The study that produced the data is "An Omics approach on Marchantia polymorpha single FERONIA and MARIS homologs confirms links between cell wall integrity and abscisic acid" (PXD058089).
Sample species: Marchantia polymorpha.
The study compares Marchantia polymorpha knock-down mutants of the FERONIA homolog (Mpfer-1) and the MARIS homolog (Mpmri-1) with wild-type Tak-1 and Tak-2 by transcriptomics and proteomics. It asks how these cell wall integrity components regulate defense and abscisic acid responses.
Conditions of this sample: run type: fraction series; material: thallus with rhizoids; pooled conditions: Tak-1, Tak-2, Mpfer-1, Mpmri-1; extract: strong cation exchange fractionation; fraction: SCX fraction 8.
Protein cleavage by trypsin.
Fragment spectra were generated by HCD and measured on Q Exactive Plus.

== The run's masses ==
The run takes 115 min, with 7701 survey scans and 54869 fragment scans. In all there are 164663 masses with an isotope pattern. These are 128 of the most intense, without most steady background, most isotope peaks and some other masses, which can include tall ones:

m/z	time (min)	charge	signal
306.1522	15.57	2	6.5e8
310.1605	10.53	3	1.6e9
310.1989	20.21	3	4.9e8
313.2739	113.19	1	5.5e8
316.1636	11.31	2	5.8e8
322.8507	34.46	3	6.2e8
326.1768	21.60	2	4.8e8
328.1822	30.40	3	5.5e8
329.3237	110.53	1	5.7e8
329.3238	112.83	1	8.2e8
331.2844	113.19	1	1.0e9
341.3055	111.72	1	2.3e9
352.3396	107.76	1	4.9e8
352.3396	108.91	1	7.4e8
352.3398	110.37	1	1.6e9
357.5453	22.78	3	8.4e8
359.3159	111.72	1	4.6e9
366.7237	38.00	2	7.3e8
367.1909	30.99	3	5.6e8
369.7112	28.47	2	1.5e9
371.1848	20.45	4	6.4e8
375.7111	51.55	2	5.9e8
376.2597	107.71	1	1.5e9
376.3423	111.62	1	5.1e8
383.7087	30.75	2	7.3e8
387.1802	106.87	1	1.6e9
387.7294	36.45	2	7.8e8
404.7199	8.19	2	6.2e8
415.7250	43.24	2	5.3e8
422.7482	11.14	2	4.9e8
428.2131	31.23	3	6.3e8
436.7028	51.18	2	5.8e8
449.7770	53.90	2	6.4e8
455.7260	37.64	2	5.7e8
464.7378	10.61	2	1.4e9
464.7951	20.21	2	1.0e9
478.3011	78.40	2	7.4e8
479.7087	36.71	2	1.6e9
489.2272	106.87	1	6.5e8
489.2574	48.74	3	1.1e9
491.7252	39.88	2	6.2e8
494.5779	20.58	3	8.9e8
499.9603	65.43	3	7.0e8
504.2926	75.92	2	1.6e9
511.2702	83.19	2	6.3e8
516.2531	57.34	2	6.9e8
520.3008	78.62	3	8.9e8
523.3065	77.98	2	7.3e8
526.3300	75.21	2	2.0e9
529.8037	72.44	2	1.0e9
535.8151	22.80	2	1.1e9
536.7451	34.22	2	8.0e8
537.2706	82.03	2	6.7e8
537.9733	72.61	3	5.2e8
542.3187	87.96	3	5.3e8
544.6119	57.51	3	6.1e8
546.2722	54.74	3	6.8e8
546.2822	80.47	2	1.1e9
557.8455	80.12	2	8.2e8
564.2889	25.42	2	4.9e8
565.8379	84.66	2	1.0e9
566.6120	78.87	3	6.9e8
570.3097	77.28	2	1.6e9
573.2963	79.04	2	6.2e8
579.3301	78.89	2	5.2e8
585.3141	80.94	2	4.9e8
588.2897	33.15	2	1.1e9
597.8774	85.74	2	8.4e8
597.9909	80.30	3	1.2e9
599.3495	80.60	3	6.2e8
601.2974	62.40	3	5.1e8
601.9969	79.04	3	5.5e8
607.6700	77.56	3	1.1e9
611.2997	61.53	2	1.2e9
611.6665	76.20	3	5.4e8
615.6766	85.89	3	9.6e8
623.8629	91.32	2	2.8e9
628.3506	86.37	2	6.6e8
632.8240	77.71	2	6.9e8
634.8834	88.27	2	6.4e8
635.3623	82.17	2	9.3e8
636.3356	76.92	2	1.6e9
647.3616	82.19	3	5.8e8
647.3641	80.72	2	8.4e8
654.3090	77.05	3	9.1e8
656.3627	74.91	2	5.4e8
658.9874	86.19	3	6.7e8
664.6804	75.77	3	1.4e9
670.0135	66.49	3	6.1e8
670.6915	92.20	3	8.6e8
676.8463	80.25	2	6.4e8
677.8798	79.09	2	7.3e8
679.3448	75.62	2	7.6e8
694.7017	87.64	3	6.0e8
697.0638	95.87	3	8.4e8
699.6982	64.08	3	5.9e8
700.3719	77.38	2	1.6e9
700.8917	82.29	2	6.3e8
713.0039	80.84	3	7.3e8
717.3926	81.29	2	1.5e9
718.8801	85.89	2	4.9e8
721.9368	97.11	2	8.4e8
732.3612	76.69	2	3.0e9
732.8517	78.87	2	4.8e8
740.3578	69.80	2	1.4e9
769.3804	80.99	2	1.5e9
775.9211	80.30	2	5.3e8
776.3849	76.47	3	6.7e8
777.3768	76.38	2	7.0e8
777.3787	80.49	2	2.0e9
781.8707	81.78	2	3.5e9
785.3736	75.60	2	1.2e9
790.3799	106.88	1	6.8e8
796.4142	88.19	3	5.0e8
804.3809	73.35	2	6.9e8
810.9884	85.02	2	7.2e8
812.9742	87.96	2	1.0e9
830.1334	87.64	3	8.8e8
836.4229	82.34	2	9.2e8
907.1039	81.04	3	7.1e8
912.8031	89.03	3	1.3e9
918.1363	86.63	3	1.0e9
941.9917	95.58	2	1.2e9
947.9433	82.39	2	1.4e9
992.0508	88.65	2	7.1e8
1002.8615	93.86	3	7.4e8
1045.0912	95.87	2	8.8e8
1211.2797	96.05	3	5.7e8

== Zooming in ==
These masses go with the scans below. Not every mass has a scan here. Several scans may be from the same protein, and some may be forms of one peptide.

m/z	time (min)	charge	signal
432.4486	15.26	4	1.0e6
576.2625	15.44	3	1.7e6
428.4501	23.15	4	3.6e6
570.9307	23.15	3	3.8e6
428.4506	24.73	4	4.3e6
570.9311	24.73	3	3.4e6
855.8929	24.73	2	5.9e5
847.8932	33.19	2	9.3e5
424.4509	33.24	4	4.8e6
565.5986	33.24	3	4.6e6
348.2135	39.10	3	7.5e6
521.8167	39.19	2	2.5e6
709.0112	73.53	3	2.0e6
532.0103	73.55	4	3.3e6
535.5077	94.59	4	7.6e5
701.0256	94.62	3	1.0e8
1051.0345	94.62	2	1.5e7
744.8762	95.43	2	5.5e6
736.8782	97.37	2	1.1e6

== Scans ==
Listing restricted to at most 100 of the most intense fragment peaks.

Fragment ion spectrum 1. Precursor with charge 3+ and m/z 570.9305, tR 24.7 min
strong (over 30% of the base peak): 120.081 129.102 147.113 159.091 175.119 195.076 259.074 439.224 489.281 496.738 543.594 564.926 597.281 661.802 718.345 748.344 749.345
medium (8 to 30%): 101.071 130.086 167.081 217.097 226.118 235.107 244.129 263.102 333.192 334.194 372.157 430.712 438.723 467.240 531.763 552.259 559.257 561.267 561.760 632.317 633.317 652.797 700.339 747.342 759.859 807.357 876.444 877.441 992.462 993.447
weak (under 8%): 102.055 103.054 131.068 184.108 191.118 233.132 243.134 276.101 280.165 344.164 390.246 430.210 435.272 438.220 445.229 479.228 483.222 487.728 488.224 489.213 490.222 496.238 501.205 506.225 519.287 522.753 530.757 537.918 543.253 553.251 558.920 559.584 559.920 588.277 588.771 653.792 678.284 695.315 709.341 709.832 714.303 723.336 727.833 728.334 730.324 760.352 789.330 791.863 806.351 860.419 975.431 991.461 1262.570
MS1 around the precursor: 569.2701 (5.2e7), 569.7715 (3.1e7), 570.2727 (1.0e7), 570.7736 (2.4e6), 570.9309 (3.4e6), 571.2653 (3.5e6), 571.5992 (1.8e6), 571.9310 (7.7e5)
Top hit: QM(ox)LEMEREEESKR [0.99]
From: Eukaryotic translation initiation factor 3 subunit A (Mp_4g02610, A0AAF6B5K3)
Fragment assignments: 175.12 y1; 390.25 y3; 519.29 y4; 467.24 y7(2+); 531.76 y8(2+); 597.28 y9(2+); 661.80 y10(2+); 718.35 y11(2+); 791.86 y12(2+); 276.10 b2; 760.35 y6-17; 522.75 y8-18(2+); 588.28 y9-18(2+); 588.77 y9-17(2+); 652.80 y10-18(2+); 709.34 y11-18(2+); 709.83 y11-17(2+); 759.86 y12-64(2+); 259.07 b2-17; 372.16 b3-17; 501.21 b4-17; 101.07 a1; 564.93 precursor-18(3+); 102.06 immonium E

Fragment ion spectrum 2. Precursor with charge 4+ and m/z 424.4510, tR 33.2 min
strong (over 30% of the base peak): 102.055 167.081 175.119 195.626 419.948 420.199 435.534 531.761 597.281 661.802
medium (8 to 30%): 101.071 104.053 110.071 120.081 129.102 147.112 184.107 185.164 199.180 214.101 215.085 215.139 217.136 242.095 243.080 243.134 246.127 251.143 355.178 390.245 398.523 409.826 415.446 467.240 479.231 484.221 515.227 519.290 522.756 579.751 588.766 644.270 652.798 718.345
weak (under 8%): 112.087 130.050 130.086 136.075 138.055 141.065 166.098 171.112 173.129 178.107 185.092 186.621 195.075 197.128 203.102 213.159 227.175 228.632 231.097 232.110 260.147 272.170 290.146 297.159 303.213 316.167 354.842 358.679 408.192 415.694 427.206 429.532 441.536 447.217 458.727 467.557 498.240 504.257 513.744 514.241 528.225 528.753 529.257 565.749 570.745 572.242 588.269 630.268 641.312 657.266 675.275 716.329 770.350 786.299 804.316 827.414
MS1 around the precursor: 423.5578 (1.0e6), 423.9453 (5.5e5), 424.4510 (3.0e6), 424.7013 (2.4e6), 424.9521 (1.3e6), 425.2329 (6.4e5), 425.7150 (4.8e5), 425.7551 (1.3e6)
Compared with scan 1, the neutral mass is about 15.99 Da lighter. Shared peaks include that scan's y1, y3, y4, y7(2+), y8(2+), y9(2+), y10(2+) and y11(2+).
Top hit: QMLEMEREEESKR [0.99]
From: Eukaryotic translation initiation factor 3 subunit A (Mp_4g02610, A0AAF6B5K3)
Fragment assignments: 175.12 y1; 303.21 y2; 390.25 y3; 195.63 y3(2+); 519.29 y4; 260.15 y4(2+); 467.24 y7(2+); 531.76 y8(2+); 354.84 y8(3+); 597.28 y9(2+); 398.52 y9(3+); 661.80 y10(2+); 441.54 y10(3+); 718.35 y11(2+); 479.23 y11(3+); 186.62 y3-18(2+); 251.14 y4-18(2+); 458.73 y7-17(2+); 522.76 y8-18(2+); 652.80 y10-18(2+); 242.10 b2-18; 243.08 b2-17; 355.18 b3-18; 484.22 b4-18; 515.23 b8-18(2+); 579.75 b9-18(2+); 644.27 b10-18(2+); 101.07 a1; 232.11 a2; 419.95 precursor-18(4+); 420.20 precursor-17(4+); 215.14 internal LE-28; 243.13 internal LE; 102.06 immonium E; 104.05 immonium M; 112.09 immonium R-17

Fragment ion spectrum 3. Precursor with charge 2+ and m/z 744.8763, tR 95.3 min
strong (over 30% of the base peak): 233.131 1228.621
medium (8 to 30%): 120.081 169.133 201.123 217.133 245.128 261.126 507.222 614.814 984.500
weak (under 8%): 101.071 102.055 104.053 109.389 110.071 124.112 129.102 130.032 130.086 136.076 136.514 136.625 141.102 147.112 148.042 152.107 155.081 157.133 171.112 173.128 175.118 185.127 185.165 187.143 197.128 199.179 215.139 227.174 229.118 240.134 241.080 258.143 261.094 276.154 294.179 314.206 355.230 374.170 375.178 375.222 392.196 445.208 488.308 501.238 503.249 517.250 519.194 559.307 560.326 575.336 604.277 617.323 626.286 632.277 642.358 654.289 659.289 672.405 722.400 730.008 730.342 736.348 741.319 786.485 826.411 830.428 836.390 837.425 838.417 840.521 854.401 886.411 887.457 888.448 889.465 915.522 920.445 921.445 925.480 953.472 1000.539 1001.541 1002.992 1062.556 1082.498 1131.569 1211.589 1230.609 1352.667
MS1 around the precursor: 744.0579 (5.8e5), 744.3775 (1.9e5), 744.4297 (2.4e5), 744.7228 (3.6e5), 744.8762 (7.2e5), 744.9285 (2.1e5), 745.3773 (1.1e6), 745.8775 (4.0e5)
Top hit: M(ox)IPFFDFSLVEK [0.99]
From: Eukaryotic translation initiation factor 3 subunit A (Mp_4g02610, A0AAF6B5K3)
Fragment assignments: 147.11 y1; 276.15 y2; 375.22 y3; 488.31 y4; 575.34 y5; 722.40 y6; 837.43 y7; 984.50 y8; 1131.57 y9; 1228.62 y10; 614.81 y10(2+); 261.13 b2; 129.10 y1-18; 130.09 y1-17; 258.14 y2-18; 1211.59 y10-17; 197.13 b2-64; 294.18 b3-64; 233.13 a2; 173.13 internal SL-28; 201.12 internal SL; 217.13 internal PF-28; 229.12 internal VE; 245.13 internal PF; 392.20 internal PFF; 507.22 internal PFFD; 654.29 internal PFFDF; 741.32 internal PFFDFS; 102.06 immonium E; 104.05 immonium M; 120.08 immonium F

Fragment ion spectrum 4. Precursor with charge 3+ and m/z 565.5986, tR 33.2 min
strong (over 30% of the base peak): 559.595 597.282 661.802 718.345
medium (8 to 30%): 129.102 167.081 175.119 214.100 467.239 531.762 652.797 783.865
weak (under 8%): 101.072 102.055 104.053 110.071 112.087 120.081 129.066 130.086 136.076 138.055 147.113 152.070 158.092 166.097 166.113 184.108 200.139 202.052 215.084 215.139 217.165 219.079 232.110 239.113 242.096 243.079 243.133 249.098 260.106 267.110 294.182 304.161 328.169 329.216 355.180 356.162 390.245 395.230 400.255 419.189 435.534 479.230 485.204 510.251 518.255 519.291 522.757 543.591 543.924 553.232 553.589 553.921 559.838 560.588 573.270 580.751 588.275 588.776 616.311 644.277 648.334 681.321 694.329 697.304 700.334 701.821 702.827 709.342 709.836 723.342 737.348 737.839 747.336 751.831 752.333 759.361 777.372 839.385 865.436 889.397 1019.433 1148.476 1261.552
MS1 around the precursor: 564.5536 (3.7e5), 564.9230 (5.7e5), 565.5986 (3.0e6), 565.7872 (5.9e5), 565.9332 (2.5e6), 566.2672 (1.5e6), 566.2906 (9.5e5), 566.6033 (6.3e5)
Same neutral mass as scan 2, in a different charge state and at about the same time. The peaks in common include that scan's y3, y4, y7(2+), y8(2+), y9(2+), y10(2+), y11(2+) and y11(3+).
Top hit: QMLEMEREEESKR [0.99]
From: Eukaryotic translation initiation factor 3 subunit A (Mp_4g02610, A0AAF6B5K3)
Fragment assignments: 175.12 y1; 390.25 y3; 519.29 y4; 648.33 y5; 777.37 y6; 467.24 y7(2+); 531.76 y8(2+); 597.28 y9(2+); 661.80 y10(2+); 718.35 y11(2+); 479.23 y11(3+); 783.87 y12(2+); 260.11 b2; 158.09 y1-17; 759.36 y6-18; 522.76 y8-18(2+); 588.28 y9-18(2+); 652.80 y10-18(2+); 709.34 y11-18(2+); 709.84 y11-17(2+); 242.10 b2-18; 243.08 b2-17; 355.18 b3-18; 356.16 b3-17; 485.20 b4-17; 751.83 b12-18(2+); 101.07 a1; 232.11 a2; 559.60 precursor-18(3+); 215.14 internal LE-28; 243.13 internal LE; 102.06 immonium E; 104.05 immonium M; 112.09 immonium R-17; 588.78 y9-18(2+) M+1; 752.33 b12-18(2+) M+1

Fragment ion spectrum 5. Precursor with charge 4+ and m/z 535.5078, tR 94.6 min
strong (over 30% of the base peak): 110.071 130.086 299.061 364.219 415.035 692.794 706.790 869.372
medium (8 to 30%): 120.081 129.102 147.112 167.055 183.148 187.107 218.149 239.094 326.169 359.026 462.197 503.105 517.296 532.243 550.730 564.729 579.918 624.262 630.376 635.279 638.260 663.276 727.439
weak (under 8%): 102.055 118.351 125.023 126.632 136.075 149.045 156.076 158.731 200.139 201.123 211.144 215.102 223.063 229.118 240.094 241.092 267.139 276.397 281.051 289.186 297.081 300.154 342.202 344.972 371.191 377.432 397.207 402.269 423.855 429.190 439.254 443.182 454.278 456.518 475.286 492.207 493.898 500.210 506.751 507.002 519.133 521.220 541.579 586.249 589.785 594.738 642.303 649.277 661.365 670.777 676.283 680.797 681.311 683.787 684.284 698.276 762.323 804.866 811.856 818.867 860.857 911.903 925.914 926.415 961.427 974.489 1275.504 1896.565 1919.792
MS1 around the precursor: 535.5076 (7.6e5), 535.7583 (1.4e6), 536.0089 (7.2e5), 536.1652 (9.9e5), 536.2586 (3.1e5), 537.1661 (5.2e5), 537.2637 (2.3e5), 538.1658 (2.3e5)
Top hit: DVYNLLENEFHPLDLAAK and a calcium ion in place of two protons (+37.947 Da), position not fixed by the fragments [0.90]
From: Eukaryotic translation initiation factor 3 subunit A (Mp_4g02610, A0AAF6B5K3)
Fragment assignments: 147.11 y1; 218.15 y2; 289.19 y3; 402.27 y4; 517.30 y5; 630.38 y6; 727.44 y7; 364.22 y7(2+); 642.30 y16(3+); 506.75 y17(4+); 215.10 b2; 492.21 b4; 1275.50 b10; 706.79 b11(2+); 811.86 b13(2+); 869.37 b14(2+); 925.91 b15(2+); 961.43 b16(2+); 129.10 y1-18; 130.09 y1-17; 200.14 y2-18; 201.12 y2-17; 698.28 b11-17(2+); 860.86 b14-17(2+); 187.11 a2; 300.15 internal DLA; 326.17 internal PLD; 342.20 internal LDL; 371.19 internal DLAA; 439.25 internal PLDL; 102.06 immonium E; 110.07 immonium H; 120.08 immonium F; 136.08 immonium Y; 507.00 y17(4+) M+1; 926.42 b15(2+) M+1

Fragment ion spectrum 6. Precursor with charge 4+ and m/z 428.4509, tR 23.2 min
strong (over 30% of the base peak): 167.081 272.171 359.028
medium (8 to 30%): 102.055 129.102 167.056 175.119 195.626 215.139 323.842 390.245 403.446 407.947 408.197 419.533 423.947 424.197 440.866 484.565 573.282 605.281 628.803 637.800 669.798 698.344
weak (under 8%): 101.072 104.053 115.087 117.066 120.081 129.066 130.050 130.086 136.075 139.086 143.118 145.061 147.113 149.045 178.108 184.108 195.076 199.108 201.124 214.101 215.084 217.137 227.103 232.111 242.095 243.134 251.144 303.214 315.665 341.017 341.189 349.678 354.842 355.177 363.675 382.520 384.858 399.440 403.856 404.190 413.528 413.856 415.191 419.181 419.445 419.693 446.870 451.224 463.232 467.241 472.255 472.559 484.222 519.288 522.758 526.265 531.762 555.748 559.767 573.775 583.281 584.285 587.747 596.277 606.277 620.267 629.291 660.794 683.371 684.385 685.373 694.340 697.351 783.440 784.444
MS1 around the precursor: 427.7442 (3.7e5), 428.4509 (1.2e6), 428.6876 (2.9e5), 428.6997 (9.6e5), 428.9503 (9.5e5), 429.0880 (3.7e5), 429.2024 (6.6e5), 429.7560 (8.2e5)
Same neutral mass as scan 1, at another charge, but 2 min earlier. A modification may sit on another residue here, which would move the fragments between the two sites. Shared peaks include that scan's y1, y3, y4, y7(2+) and y8(2+).
Top hit: QMLEM(ox)EREEESKR [0.99]
From: Eukaryotic translation initiation factor 3 subunit A (Mp_4g02610, A0AAF6B5K3)
Fragment assignments: 175.12 y1; 303.21 y2; 390.25 y3; 195.63 y3(2+); 519.29 y4; 467.24 y7(2+); 531.76 y8(2+); 354.84 y8(3+); 605.28 y9(2+); 403.86 y9(3+); 669.80 y10(2+); 446.87 y10(3+); 484.57 y11(3+); 363.68 y11(4+); 251.14 y4-18(2+); 315.67 y5-18(2+); 522.76 y8-18(2+); 573.28 y9-64(2+); 596.28 y9-18(2+); 637.80 y10-64(2+); 660.79 y10-18(2+); 242.10 b2-18; 355.18 b3-18; 484.22 b4-18; 587.75 b9-18(2+); 101.07 a1; 232.11 a2; 423.95 precursor-18(4+); 424.20 precursor-17(4+); 415.19 internal ERE; 102.06 immonium E; 104.05 immonium M; 404.19 y9(3+) M+1

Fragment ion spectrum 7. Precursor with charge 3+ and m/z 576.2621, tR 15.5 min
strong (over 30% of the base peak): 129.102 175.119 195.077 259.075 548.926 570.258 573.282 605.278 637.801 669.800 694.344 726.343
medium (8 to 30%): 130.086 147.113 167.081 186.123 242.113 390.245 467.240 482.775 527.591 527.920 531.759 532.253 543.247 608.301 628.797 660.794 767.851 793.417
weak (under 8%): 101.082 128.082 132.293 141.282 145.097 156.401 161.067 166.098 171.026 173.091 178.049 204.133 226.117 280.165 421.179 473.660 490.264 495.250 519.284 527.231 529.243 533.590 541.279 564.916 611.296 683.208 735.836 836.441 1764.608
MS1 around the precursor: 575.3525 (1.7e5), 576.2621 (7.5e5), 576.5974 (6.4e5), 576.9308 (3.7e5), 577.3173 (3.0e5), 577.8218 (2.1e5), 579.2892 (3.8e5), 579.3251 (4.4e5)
Relative to scan 6, the neutral mass is about 15.99 Da heavier. Recurring here: scan 6's y1, y3, y4, y7(2+), y8(2+), y9(2+) and y10(2+).
Top hit: QM(ox)LEM(ox)EREEESKR [0.99]
From: Eukaryotic translation initiation factor 3 subunit A (Mp_4g02610, A0AAF6B5K3)
Fragment assignments: 175.12 y1; 390.25 y3; 519.28 y4; 467.24 y7(2+); 531.76 y8(2+); 605.28 y9(2+); 669.80 y10(2+); 726.34 y11(2+); 573.28 y9-64(2+); 637.80 y10-64(2+); 660.79 y10-18(2+); 694.34 y11-64(2+); 259.08 b2-17; 570.26 precursor-18(3+)

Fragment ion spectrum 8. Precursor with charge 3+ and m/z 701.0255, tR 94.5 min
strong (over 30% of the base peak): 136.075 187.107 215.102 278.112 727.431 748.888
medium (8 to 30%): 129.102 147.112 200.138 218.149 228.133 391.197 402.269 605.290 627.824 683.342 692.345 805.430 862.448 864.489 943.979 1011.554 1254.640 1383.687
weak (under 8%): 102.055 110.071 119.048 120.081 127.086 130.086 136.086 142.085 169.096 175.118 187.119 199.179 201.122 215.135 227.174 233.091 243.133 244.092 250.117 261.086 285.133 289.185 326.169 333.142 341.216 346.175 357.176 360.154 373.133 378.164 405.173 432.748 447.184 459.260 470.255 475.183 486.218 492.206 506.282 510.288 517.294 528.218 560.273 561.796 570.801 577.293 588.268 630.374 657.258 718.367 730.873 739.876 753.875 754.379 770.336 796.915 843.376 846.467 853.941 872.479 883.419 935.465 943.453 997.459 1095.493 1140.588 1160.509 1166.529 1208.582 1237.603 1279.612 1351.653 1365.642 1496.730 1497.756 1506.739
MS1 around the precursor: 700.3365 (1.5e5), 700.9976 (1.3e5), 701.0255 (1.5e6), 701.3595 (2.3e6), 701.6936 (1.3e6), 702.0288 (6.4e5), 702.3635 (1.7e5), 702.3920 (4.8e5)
Against scan 5, the neutral mass is about 37.95 Da lighter. The peaks in common include scan 5's b4, y1, y2, y3, y4, y5, y6 and y7.
Top hit: DVYNLLENEFHPLDLAAK [0.99]
From: Eukaryotic translation initiation factor 3 subunit A (Mp_4g02610, A0AAF6B5K3)
Fragment assignments: 147.11 y1; 218.15 y2; 289.19 y3; 402.27 y4; 517.29 y5; 630.37 y6; 727.43 y7; 864.49 y8; 432.75 y8(2+); 1011.55 y9; 506.28 y9(2+); 1140.59 y10; 570.80 y10(2+); 1254.64 y11; 627.82 y11(2+); 1383.69 y12; 692.35 y12(2+); 748.89 y13(2+); 805.43 y14(2+); 862.45 y15(2+); 943.98 y16(2+); 215.10 b2; 378.16 b3; 492.21 b4; 605.29 b5; 718.37 b6; 129.10 y1-18; 130.09 y1-17; 200.14 y2-18; 201.12 y2-17; 561.80 y10-18(2+); 683.34 y12-18(2+); 739.88 y13-18(2+); 796.92 y14-17(2+); 853.94 y15-17(2+); 935.47 y16-17(2+); 360.15 b3-18; 475.18 b4-17; 588.27 b5-17; 943.45 b8-18; 187.11 a2; 577.29 a5; 199.18 internal LL-28; 227.17 internal LL; 228.13 internal NL; 243.13 internal LE; 244.09 internal EN; 250.12 internal YN-28; 278.11 internal YN; 285.13 internal FH; 326.17 internal PLD; 341.22 internal NLL; 357.18 internal LEN; 373.13 internal ENE; 391.20 internal YNL; 470.26 internal NLLE; 486.22 internal LENE; 510.29 internal PLDLA; 528.22 internal NEFH; 102.06 immonium E; 110.07 immonium H; 120.08 immonium F; 136.08 immonium Y

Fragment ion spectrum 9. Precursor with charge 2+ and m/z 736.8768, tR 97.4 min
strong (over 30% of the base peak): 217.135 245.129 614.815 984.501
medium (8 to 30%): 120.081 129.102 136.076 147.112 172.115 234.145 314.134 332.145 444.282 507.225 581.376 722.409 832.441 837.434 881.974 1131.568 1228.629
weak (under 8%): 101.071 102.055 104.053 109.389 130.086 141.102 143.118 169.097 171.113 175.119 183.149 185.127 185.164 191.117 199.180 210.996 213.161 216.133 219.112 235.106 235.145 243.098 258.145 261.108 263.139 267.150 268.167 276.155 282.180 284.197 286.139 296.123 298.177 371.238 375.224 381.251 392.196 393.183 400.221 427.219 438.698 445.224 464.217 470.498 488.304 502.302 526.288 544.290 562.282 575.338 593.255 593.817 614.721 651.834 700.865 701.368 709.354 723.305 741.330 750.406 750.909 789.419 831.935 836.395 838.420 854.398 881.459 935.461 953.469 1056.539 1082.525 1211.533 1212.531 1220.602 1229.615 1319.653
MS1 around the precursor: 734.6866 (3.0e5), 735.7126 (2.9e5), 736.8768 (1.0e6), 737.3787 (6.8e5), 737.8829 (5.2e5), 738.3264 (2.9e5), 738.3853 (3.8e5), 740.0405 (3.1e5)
Relative to scan 3, the neutral mass is about 16.00 Da lighter. Shared peaks include that scan's y4, y5, y6, y7, y8, y9, y10 and y10(2+). Shifted by that mass: that scan's b2 to 245.13.
Top hit: MIPFFDFSLVEK [0.99]
From: Eukaryotic translation initiation factor 3 subunit A (Mp_4g02610, A0AAF6B5K3)
Fragment assignments: 147.11 y1; 276.16 y2; 375.22 y3; 488.30 y4; 575.34 y5; 722.41 y6; 837.43 y7; 984.50 y8; 1131.57 y9; 1228.63 y10; 614.82 y10(2+); 245.13 b2; 129.10 y1-18; 130.09 y1-17; 258.15 y2-18; 217.14 a2; 185.16 internal LV-28; 213.16 internal LV; 235.11 internal FS; 392.20 internal PFF; 507.23 internal PFFD; 102.06 immonium E; 104.05 immonium M; 120.08 immonium F

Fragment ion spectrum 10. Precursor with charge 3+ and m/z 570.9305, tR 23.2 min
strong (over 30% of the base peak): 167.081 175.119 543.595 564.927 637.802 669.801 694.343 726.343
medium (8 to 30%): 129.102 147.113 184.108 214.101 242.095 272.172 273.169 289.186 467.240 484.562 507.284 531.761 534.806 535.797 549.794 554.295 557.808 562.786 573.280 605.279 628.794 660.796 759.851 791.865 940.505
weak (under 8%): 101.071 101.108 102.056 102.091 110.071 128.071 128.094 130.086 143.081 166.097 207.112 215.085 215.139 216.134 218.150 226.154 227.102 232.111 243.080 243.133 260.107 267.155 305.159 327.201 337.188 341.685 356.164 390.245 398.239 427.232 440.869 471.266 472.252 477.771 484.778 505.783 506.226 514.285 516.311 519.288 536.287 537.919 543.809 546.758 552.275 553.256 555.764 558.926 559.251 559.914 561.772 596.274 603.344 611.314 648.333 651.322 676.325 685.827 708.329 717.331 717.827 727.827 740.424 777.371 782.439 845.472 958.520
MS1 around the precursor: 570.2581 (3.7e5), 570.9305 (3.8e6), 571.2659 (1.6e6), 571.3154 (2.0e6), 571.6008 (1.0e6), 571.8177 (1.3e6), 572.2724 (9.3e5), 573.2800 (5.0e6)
Same precursor as scan 1, but 2 min earlier. A modification may sit on another residue here, which would move the fragments between the two sites. The peaks in common include scan 1's y1, y3, y4, y7(2+), y8(2+) and y12(2+).
Top hit: QMLEM(ox)EREEESKR [0.99]
From: Eukaryotic translation initiation factor 3 subunit A (Mp_4g02610, A0AAF6B5K3)
Fragment assignments: 175.12 y1; 390.25 y3; 519.29 y4; 648.33 y5; 777.37 y6; 467.24 y7(2+); 531.76 y8(2+); 605.28 y9(2+); 669.80 y10(2+); 726.34 y11(2+); 484.56 y11(3+); 791.87 y12(2+); 260.11 b2; 573.28 y9-64(2+); 596.27 y9-18(2+); 637.80 y10-64(2+); 660.80 y10-18(2+); 694.34 y11-64(2+); 717.33 y11-18(2+); 717.83 y11-17(2+); 242.10 b2-18; 243.08 b2-17; 356.16 b3-17; 101.07 a1; 232.11 a2; 564.93 precursor-18(3+); 101.11 immonium K; 102.06 immonium E

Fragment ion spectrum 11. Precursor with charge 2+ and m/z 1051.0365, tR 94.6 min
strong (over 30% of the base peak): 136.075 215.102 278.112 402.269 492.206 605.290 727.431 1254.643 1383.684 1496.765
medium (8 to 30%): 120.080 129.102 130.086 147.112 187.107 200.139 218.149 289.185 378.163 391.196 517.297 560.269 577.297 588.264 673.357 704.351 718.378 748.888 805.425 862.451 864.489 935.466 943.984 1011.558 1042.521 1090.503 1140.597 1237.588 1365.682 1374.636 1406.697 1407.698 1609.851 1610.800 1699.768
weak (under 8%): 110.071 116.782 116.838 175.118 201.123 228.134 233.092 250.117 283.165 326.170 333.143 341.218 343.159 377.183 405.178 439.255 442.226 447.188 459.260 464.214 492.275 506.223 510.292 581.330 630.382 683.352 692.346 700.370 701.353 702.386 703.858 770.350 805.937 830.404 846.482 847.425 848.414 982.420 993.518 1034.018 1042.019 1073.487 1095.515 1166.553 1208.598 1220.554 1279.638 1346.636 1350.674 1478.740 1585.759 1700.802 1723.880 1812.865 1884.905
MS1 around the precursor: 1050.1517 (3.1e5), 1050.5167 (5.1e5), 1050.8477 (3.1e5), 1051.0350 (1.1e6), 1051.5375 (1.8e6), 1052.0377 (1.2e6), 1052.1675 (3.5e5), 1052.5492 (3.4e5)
Same neutral mass as scan 8, at another charge and at about the same time. The peaks in common include scan 8's y10, y11, y12, y12(2+), y13(2+), y14(2+), y15(2+) and y16(2+).
Top hit: DVYNLLENEFHPLDLAAK [0.99]
From: Eukaryotic translation initiation factor 3 subunit A (Mp_4g02610, A0AAF6B5K3)
Fragment assignments: 147.11 y1; 218.15 y2; 289.19 y3; 402.27 y4; 517.30 y5; 630.38 y6; 727.43 y7; 864.49 y8; 1011.56 y9; 1140.60 y10; 1254.64 y11; 1383.68 y12; 692.35 y12(2+); 1496.77 y13; 748.89 y13(2+); 1609.85 y14; 805.43 y14(2+); 1723.88 y15; 862.45 y15(2+); 943.98 y16(2+); 993.52 y17(2+); 215.10 b2; 378.16 b3; 492.21 b4; 605.29 b5; 718.38 b6; 847.43 b7; 1090.50 b9; 1374.64 b11; 1812.87 b15; 129.10 y1-18; 130.09 y1-17; 200.14 y2-18; 201.12 y2-17; 846.48 y8-18; 1365.68 y12-18; 935.47 y16-17(2+); 588.26 b5-17; 700.37 b6-18; 701.35 b6-17; 1220.55 b10-17; 187.11 a2; 464.21 a4; 577.30 a5; 1346.64 a11; 1042.02 precursor-18(2+); 1042.52 precursor-17(2+); 228.13 internal NL; 250.12 internal YN-28; 278.11 internal YN; 326.17 internal PLD; 341.22 internal NLL; 377.18 internal VYN; 391.20 internal YNL; 439.26 internal PLDL; 510.29 internal PLDLA; 581.33 internal PLDLAA; 110.07 immonium H; 120.08 immonium F; 136.08 immonium Y

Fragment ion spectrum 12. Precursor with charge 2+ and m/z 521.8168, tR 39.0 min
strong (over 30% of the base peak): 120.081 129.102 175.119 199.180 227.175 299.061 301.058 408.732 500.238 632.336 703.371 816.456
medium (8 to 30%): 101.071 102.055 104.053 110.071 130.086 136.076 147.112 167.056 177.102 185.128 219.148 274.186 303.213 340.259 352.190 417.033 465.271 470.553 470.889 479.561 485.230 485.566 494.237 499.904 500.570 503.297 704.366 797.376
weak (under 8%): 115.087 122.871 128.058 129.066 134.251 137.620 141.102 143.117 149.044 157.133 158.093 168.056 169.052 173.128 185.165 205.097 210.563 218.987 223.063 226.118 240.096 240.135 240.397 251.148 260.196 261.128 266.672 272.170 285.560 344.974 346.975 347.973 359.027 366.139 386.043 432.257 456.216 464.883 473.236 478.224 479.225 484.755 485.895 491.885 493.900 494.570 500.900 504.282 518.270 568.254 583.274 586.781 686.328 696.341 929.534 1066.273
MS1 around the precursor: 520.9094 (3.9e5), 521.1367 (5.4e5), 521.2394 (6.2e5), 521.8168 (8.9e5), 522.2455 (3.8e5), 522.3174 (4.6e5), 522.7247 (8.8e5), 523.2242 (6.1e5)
Top hit: LLLAEAEKR [0.99]
From: Eukaryotic translation initiation factor 3 subunit A (Mp_4g02610, A0AAF6B5K3)
Fragment assignments: 175.12 y1; 303.21 y2; 432.26 y3; 503.30 y4; 632.34 y5; 703.37 y6; 352.19 y6(2+); 816.46 y7; 408.73 y7(2+); 929.53 y8; 465.27 y8(2+); 227.18 b2; 340.26 b3; 158.09 y1-17; 199.18 a2; 157.13 internal LA-28; 185.13 internal LA; 102.06 immonium E

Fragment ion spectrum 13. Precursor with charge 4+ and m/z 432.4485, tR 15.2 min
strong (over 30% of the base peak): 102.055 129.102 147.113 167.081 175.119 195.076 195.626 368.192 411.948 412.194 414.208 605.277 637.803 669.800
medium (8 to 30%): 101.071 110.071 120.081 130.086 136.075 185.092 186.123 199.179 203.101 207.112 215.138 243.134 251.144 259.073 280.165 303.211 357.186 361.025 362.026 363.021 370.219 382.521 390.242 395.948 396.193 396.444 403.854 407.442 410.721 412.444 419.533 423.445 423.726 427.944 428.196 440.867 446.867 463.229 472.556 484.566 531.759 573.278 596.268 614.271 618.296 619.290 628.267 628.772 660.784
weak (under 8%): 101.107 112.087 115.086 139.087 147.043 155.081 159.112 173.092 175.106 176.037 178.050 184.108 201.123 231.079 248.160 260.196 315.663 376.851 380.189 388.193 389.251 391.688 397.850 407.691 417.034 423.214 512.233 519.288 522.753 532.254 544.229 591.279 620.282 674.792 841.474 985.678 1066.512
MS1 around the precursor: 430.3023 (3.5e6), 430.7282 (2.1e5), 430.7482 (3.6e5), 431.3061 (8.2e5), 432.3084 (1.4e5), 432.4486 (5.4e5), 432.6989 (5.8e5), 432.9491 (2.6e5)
The same neutral mass as scan 7, at another charge and at about the same time. Shared peaks include that scan's y1, y3, y4, y8(2+), y9(2+) and y10(2+).
Top hit: QM(ox)LEM(ox)EREEESKR [0.99]
From: Eukaryotic translation initiation factor 3 subunit A (Mp_4g02610, A0AAF6B5K3)
Fragment assignments: 175.12 y1; 303.21 y2; 390.24 y3; 195.63 y3(2+); 519.29 y4; 531.76 y8(2+); 605.28 y9(2+); 403.85 y9(3+); 669.80 y10(2+); 446.87 y10(3+); 484.57 y11(3+); 251.14 y4-18(2+); 315.66 y5-18(2+); 380.19 y6-18(2+); 522.75 y8-18(2+); 573.28 y9-64(2+); 596.27 y9-18(2+); 637.80 y10-64(2+); 660.78 y10-18(2+); 259.07 b2-17; 101.07 a1; 427.94 precursor-18(4+); 428.20 precursor-17(4+); 101.11 immonium K; 102.06 immonium E; 112.09 immonium R-17

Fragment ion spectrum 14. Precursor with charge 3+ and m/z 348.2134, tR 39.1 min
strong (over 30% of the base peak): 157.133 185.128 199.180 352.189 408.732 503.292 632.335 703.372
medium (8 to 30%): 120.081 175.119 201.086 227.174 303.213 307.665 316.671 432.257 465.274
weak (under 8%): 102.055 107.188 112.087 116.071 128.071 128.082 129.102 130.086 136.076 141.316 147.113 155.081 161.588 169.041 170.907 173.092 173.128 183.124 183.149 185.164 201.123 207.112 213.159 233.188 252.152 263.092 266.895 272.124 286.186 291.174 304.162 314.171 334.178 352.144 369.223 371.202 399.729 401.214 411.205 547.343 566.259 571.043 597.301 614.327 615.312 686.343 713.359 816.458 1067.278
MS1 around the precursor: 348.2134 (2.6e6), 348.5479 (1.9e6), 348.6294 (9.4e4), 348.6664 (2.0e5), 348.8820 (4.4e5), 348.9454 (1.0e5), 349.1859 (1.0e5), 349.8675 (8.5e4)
Same neutral mass as scan 12, in a different charge state and at about the same time. The peaks in common include scan 12's y3, y4, y5, y6, y6(2+), y7, y7(2+) and y8(2+).
Top hit: LLLAEAEKR [0.99]
From: Eukaryotic translation initiation factor 3 subunit A (Mp_4g02610, A0AAF6B5K3)
Fragment assignments: 175.12 y1; 303.21 y2; 432.26 y3; 503.29 y4; 252.15 y4(2+); 632.34 y5; 316.67 y5(2+); 703.37 y6; 352.19 y6(2+); 816.46 y7; 408.73 y7(2+); 465.27 y8(2+); 227.17 b2; 286.19 y2-17; 614.33 y5-18; 615.31 y5-17; 307.67 y5-18(2+); 686.34 y6-17; 399.73 y7-18(2+); 199.18 a2; 157.13 internal LA-28; 173.09 internal AE-28; 185.13 internal LA; 201.09 internal AE; 272.12 internal AEA; 314.17 internal LAE; 102.06 immonium E; 112.09 immonium R-17

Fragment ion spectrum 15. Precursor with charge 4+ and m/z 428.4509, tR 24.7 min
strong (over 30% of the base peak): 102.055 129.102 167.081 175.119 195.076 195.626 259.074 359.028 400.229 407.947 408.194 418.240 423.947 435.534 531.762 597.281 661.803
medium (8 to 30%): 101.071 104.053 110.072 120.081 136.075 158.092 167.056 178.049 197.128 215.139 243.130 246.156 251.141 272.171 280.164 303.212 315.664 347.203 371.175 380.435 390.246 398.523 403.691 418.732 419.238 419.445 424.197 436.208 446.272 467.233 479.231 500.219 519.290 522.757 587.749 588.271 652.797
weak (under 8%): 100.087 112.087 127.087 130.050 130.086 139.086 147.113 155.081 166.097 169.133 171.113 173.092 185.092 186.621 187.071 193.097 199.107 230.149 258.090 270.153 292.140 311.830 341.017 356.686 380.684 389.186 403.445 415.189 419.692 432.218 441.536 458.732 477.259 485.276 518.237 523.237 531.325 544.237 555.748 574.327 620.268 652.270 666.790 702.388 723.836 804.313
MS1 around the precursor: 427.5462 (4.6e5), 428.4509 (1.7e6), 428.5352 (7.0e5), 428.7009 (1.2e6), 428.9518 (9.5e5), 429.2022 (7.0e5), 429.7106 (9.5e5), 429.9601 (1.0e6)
Same precursor as scan 6. A modification may sit on another residue here, which would move the fragments between the two sites. The peaks in common include that scan's y1, y2, y3, y3(2+), y4 and y8(2+).
Top hit: QM(ox)LEMEREEESKR [0.99]
From: Eukaryotic translation initiation factor 3 subunit A (Mp_4g02610, A0AAF6B5K3)
Fragment assignments: 175.12 y1; 303.21 y2; 390.25 y3; 195.63 y3(2+); 519.29 y4; 311.83 y7(3+); 531.76 y8(2+); 597.28 y9(2+); 398.52 y9(3+); 661.80 y10(2+); 441.54 y10(3+); 479.23 y11(3+); 389.19 b3; 158.09 y1-17; 186.62 y3-18(2+); 251.14 y4-18(2+); 315.66 y5-18(2+); 458.73 y7-17(2+); 522.76 y8-18(2+); 588.27 y9-18(2+); 652.80 y10-18(2+); 258.09 b2-18; 259.07 b2-17; 371.18 b3-18; 500.22 b4-18; 587.75 b9-18(2+); 652.27 b10-18(2+); 101.07 a1; 423.95 precursor-18(4+); 424.20 precursor-17(4+); 544.24 internal EREE; 102.06 immonium E; 104.05 immonium M; 112.09 immonium R-17

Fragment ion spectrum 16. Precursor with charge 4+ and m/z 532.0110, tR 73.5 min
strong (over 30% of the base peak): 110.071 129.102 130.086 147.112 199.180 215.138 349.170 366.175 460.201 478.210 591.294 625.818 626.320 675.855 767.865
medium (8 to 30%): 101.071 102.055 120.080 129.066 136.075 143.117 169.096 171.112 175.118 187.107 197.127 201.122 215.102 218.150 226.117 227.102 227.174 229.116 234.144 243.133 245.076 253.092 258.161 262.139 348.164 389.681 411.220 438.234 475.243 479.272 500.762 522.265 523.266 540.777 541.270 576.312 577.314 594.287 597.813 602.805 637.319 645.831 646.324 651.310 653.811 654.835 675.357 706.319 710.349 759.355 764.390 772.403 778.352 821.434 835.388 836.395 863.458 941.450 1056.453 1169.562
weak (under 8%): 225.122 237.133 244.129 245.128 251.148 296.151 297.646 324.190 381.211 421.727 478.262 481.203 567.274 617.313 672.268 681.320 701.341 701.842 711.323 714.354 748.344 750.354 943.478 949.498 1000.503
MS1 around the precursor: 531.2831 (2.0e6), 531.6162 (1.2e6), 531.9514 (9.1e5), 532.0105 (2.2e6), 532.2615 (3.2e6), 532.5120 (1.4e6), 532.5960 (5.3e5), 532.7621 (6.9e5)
Top hit: IDHLN(deam)GIVHFGSQDLESDK [0.98]
From: Eukaryotic translation initiation factor 3 subunit A (Mp_4g02610, A0AAF6B5K3)
Fragment assignments: 147.11 y1; 262.14 y2; 349.17 y3; 478.21 y4; 591.29 y5; 296.15 y5(2+); 706.32 y6; 681.32 y12(2+); 229.12 b2; 366.18 b3; 594.29 b5; 297.65 b5(2+); 651.31 b6; 764.39 b7; 863.46 b8; 500.76 b9(2+); 602.81 b11(2+); 646.32 b12(2+); 710.35 b13(2+); 767.87 b14(2+); 129.10 y1-18; 130.09 y1-17; 244.13 y2-18; 460.20 y4-18; 481.20 y9-17(2+); 348.16 b3-18; 637.32 b12-18(2+); 701.34 b13-18(2+); 701.84 b13-17(2+); 759.36 b14-17(2+); 201.12 a2; 143.12 internal GI-28; 171.11 internal GI; 215.14 internal LE-28; 225.12 internal LE-18; 237.13 internal VH; 243.13 internal LE; 251.15 internal HL; 253.09 internal DH; 101.07 immonium Q; 102.06 immonium E; 110.07 immonium H; 120.08 immonium F

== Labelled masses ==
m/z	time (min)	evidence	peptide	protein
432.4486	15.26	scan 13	QM(ox)LEM(ox)EREEESKR	Eukaryotic translation initiation factor 3 subunit A (A0AAF6B5K3)
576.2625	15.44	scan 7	QM(ox)LEM(ox)EREEESKR	Eukaryotic translation initiation factor 3 subunit A (A0AAF6B5K3)
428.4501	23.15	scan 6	QMLEM(ox)EREEESKR	Eukaryotic translation initiation factor 3 subunit A (A0AAF6B5K3)
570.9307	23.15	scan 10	QMLEM(ox)EREEESKR	Eukaryotic translation initiation factor 3 subunit A (A0AAF6B5K3)
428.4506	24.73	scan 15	QM(ox)LEMEREEESKR	Eukaryotic translation initiation factor 3 subunit A (A0AAF6B5K3)
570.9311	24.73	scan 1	QM(ox)LEMEREEESKR	Eukaryotic translation initiation factor 3 subunit A (A0AAF6B5K3)
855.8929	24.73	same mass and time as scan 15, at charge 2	QM(ox)LEMEREEESKR	Eukaryotic translation initiation factor 3 subunit A (A0AAF6B5K3)
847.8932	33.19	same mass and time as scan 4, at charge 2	QMLEMEREEESKR	Eukaryotic translation initiation factor 3 subunit A (A0AAF6B5K3)
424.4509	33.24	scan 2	QMLEMEREEESKR	Eukaryotic translation initiation factor 3 subunit A (A0AAF6B5K3)
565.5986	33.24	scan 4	QMLEMEREEESKR	Eukaryotic translation initiation factor 3 subunit A (A0AAF6B5K3)
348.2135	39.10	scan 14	LLLAEAEKR	Eukaryotic translation initiation factor 3 subunit A (A0AAF6B5K3)
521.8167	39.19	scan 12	LLLAEAEKR	Eukaryotic translation initiation factor 3 subunit A (A0AAF6B5K3)
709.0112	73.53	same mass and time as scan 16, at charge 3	IDHLN(deam)GIVHFGSQDLESDK	Eukaryotic translation initiation factor 3 subunit A (A0AAF6B5K3)
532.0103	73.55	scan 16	IDHLN(deam)GIVHFGSQDLESDK	Eukaryotic translation initiation factor 3 subunit A (A0AAF6B5K3)
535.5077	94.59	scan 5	DVYNLLENEFHPLDLAAK with a calcium ion in place of two protons (+37.947 Da) (unlocalised)	Eukaryotic translation initiation factor 3 subunit A (A0AAF6B5K3)
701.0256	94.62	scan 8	DVYNLLENEFHPLDLAAK	Eukaryotic translation initiation factor 3 subunit A (A0AAF6B5K3)
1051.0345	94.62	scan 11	DVYNLLENEFHPLDLAAK	Eukaryotic translation initiation factor 3 subunit A (A0AAF6B5K3)
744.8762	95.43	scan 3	M(ox)IPFFDFSLVEK	Eukaryotic translation initiation factor 3 subunit A (A0AAF6B5K3)
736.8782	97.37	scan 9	MIPFFDFSLVEK	Eukaryotic translation initiation factor 3 subunit A (A0AAF6B5K3)

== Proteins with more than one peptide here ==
- Scans 1, 2, 3, 4, 5, 6, 7, 8, 9, 10, 11, 12, 13, 14, 15 and 16: 5 peptides of Eukaryotic translation initiation factor 3 subunit A (Mp_4g02610, A0AAF6B5K3). These scans cover residues 394-411, 471-482, 497-515, 581-593 and 634-642 of its 1094 residues.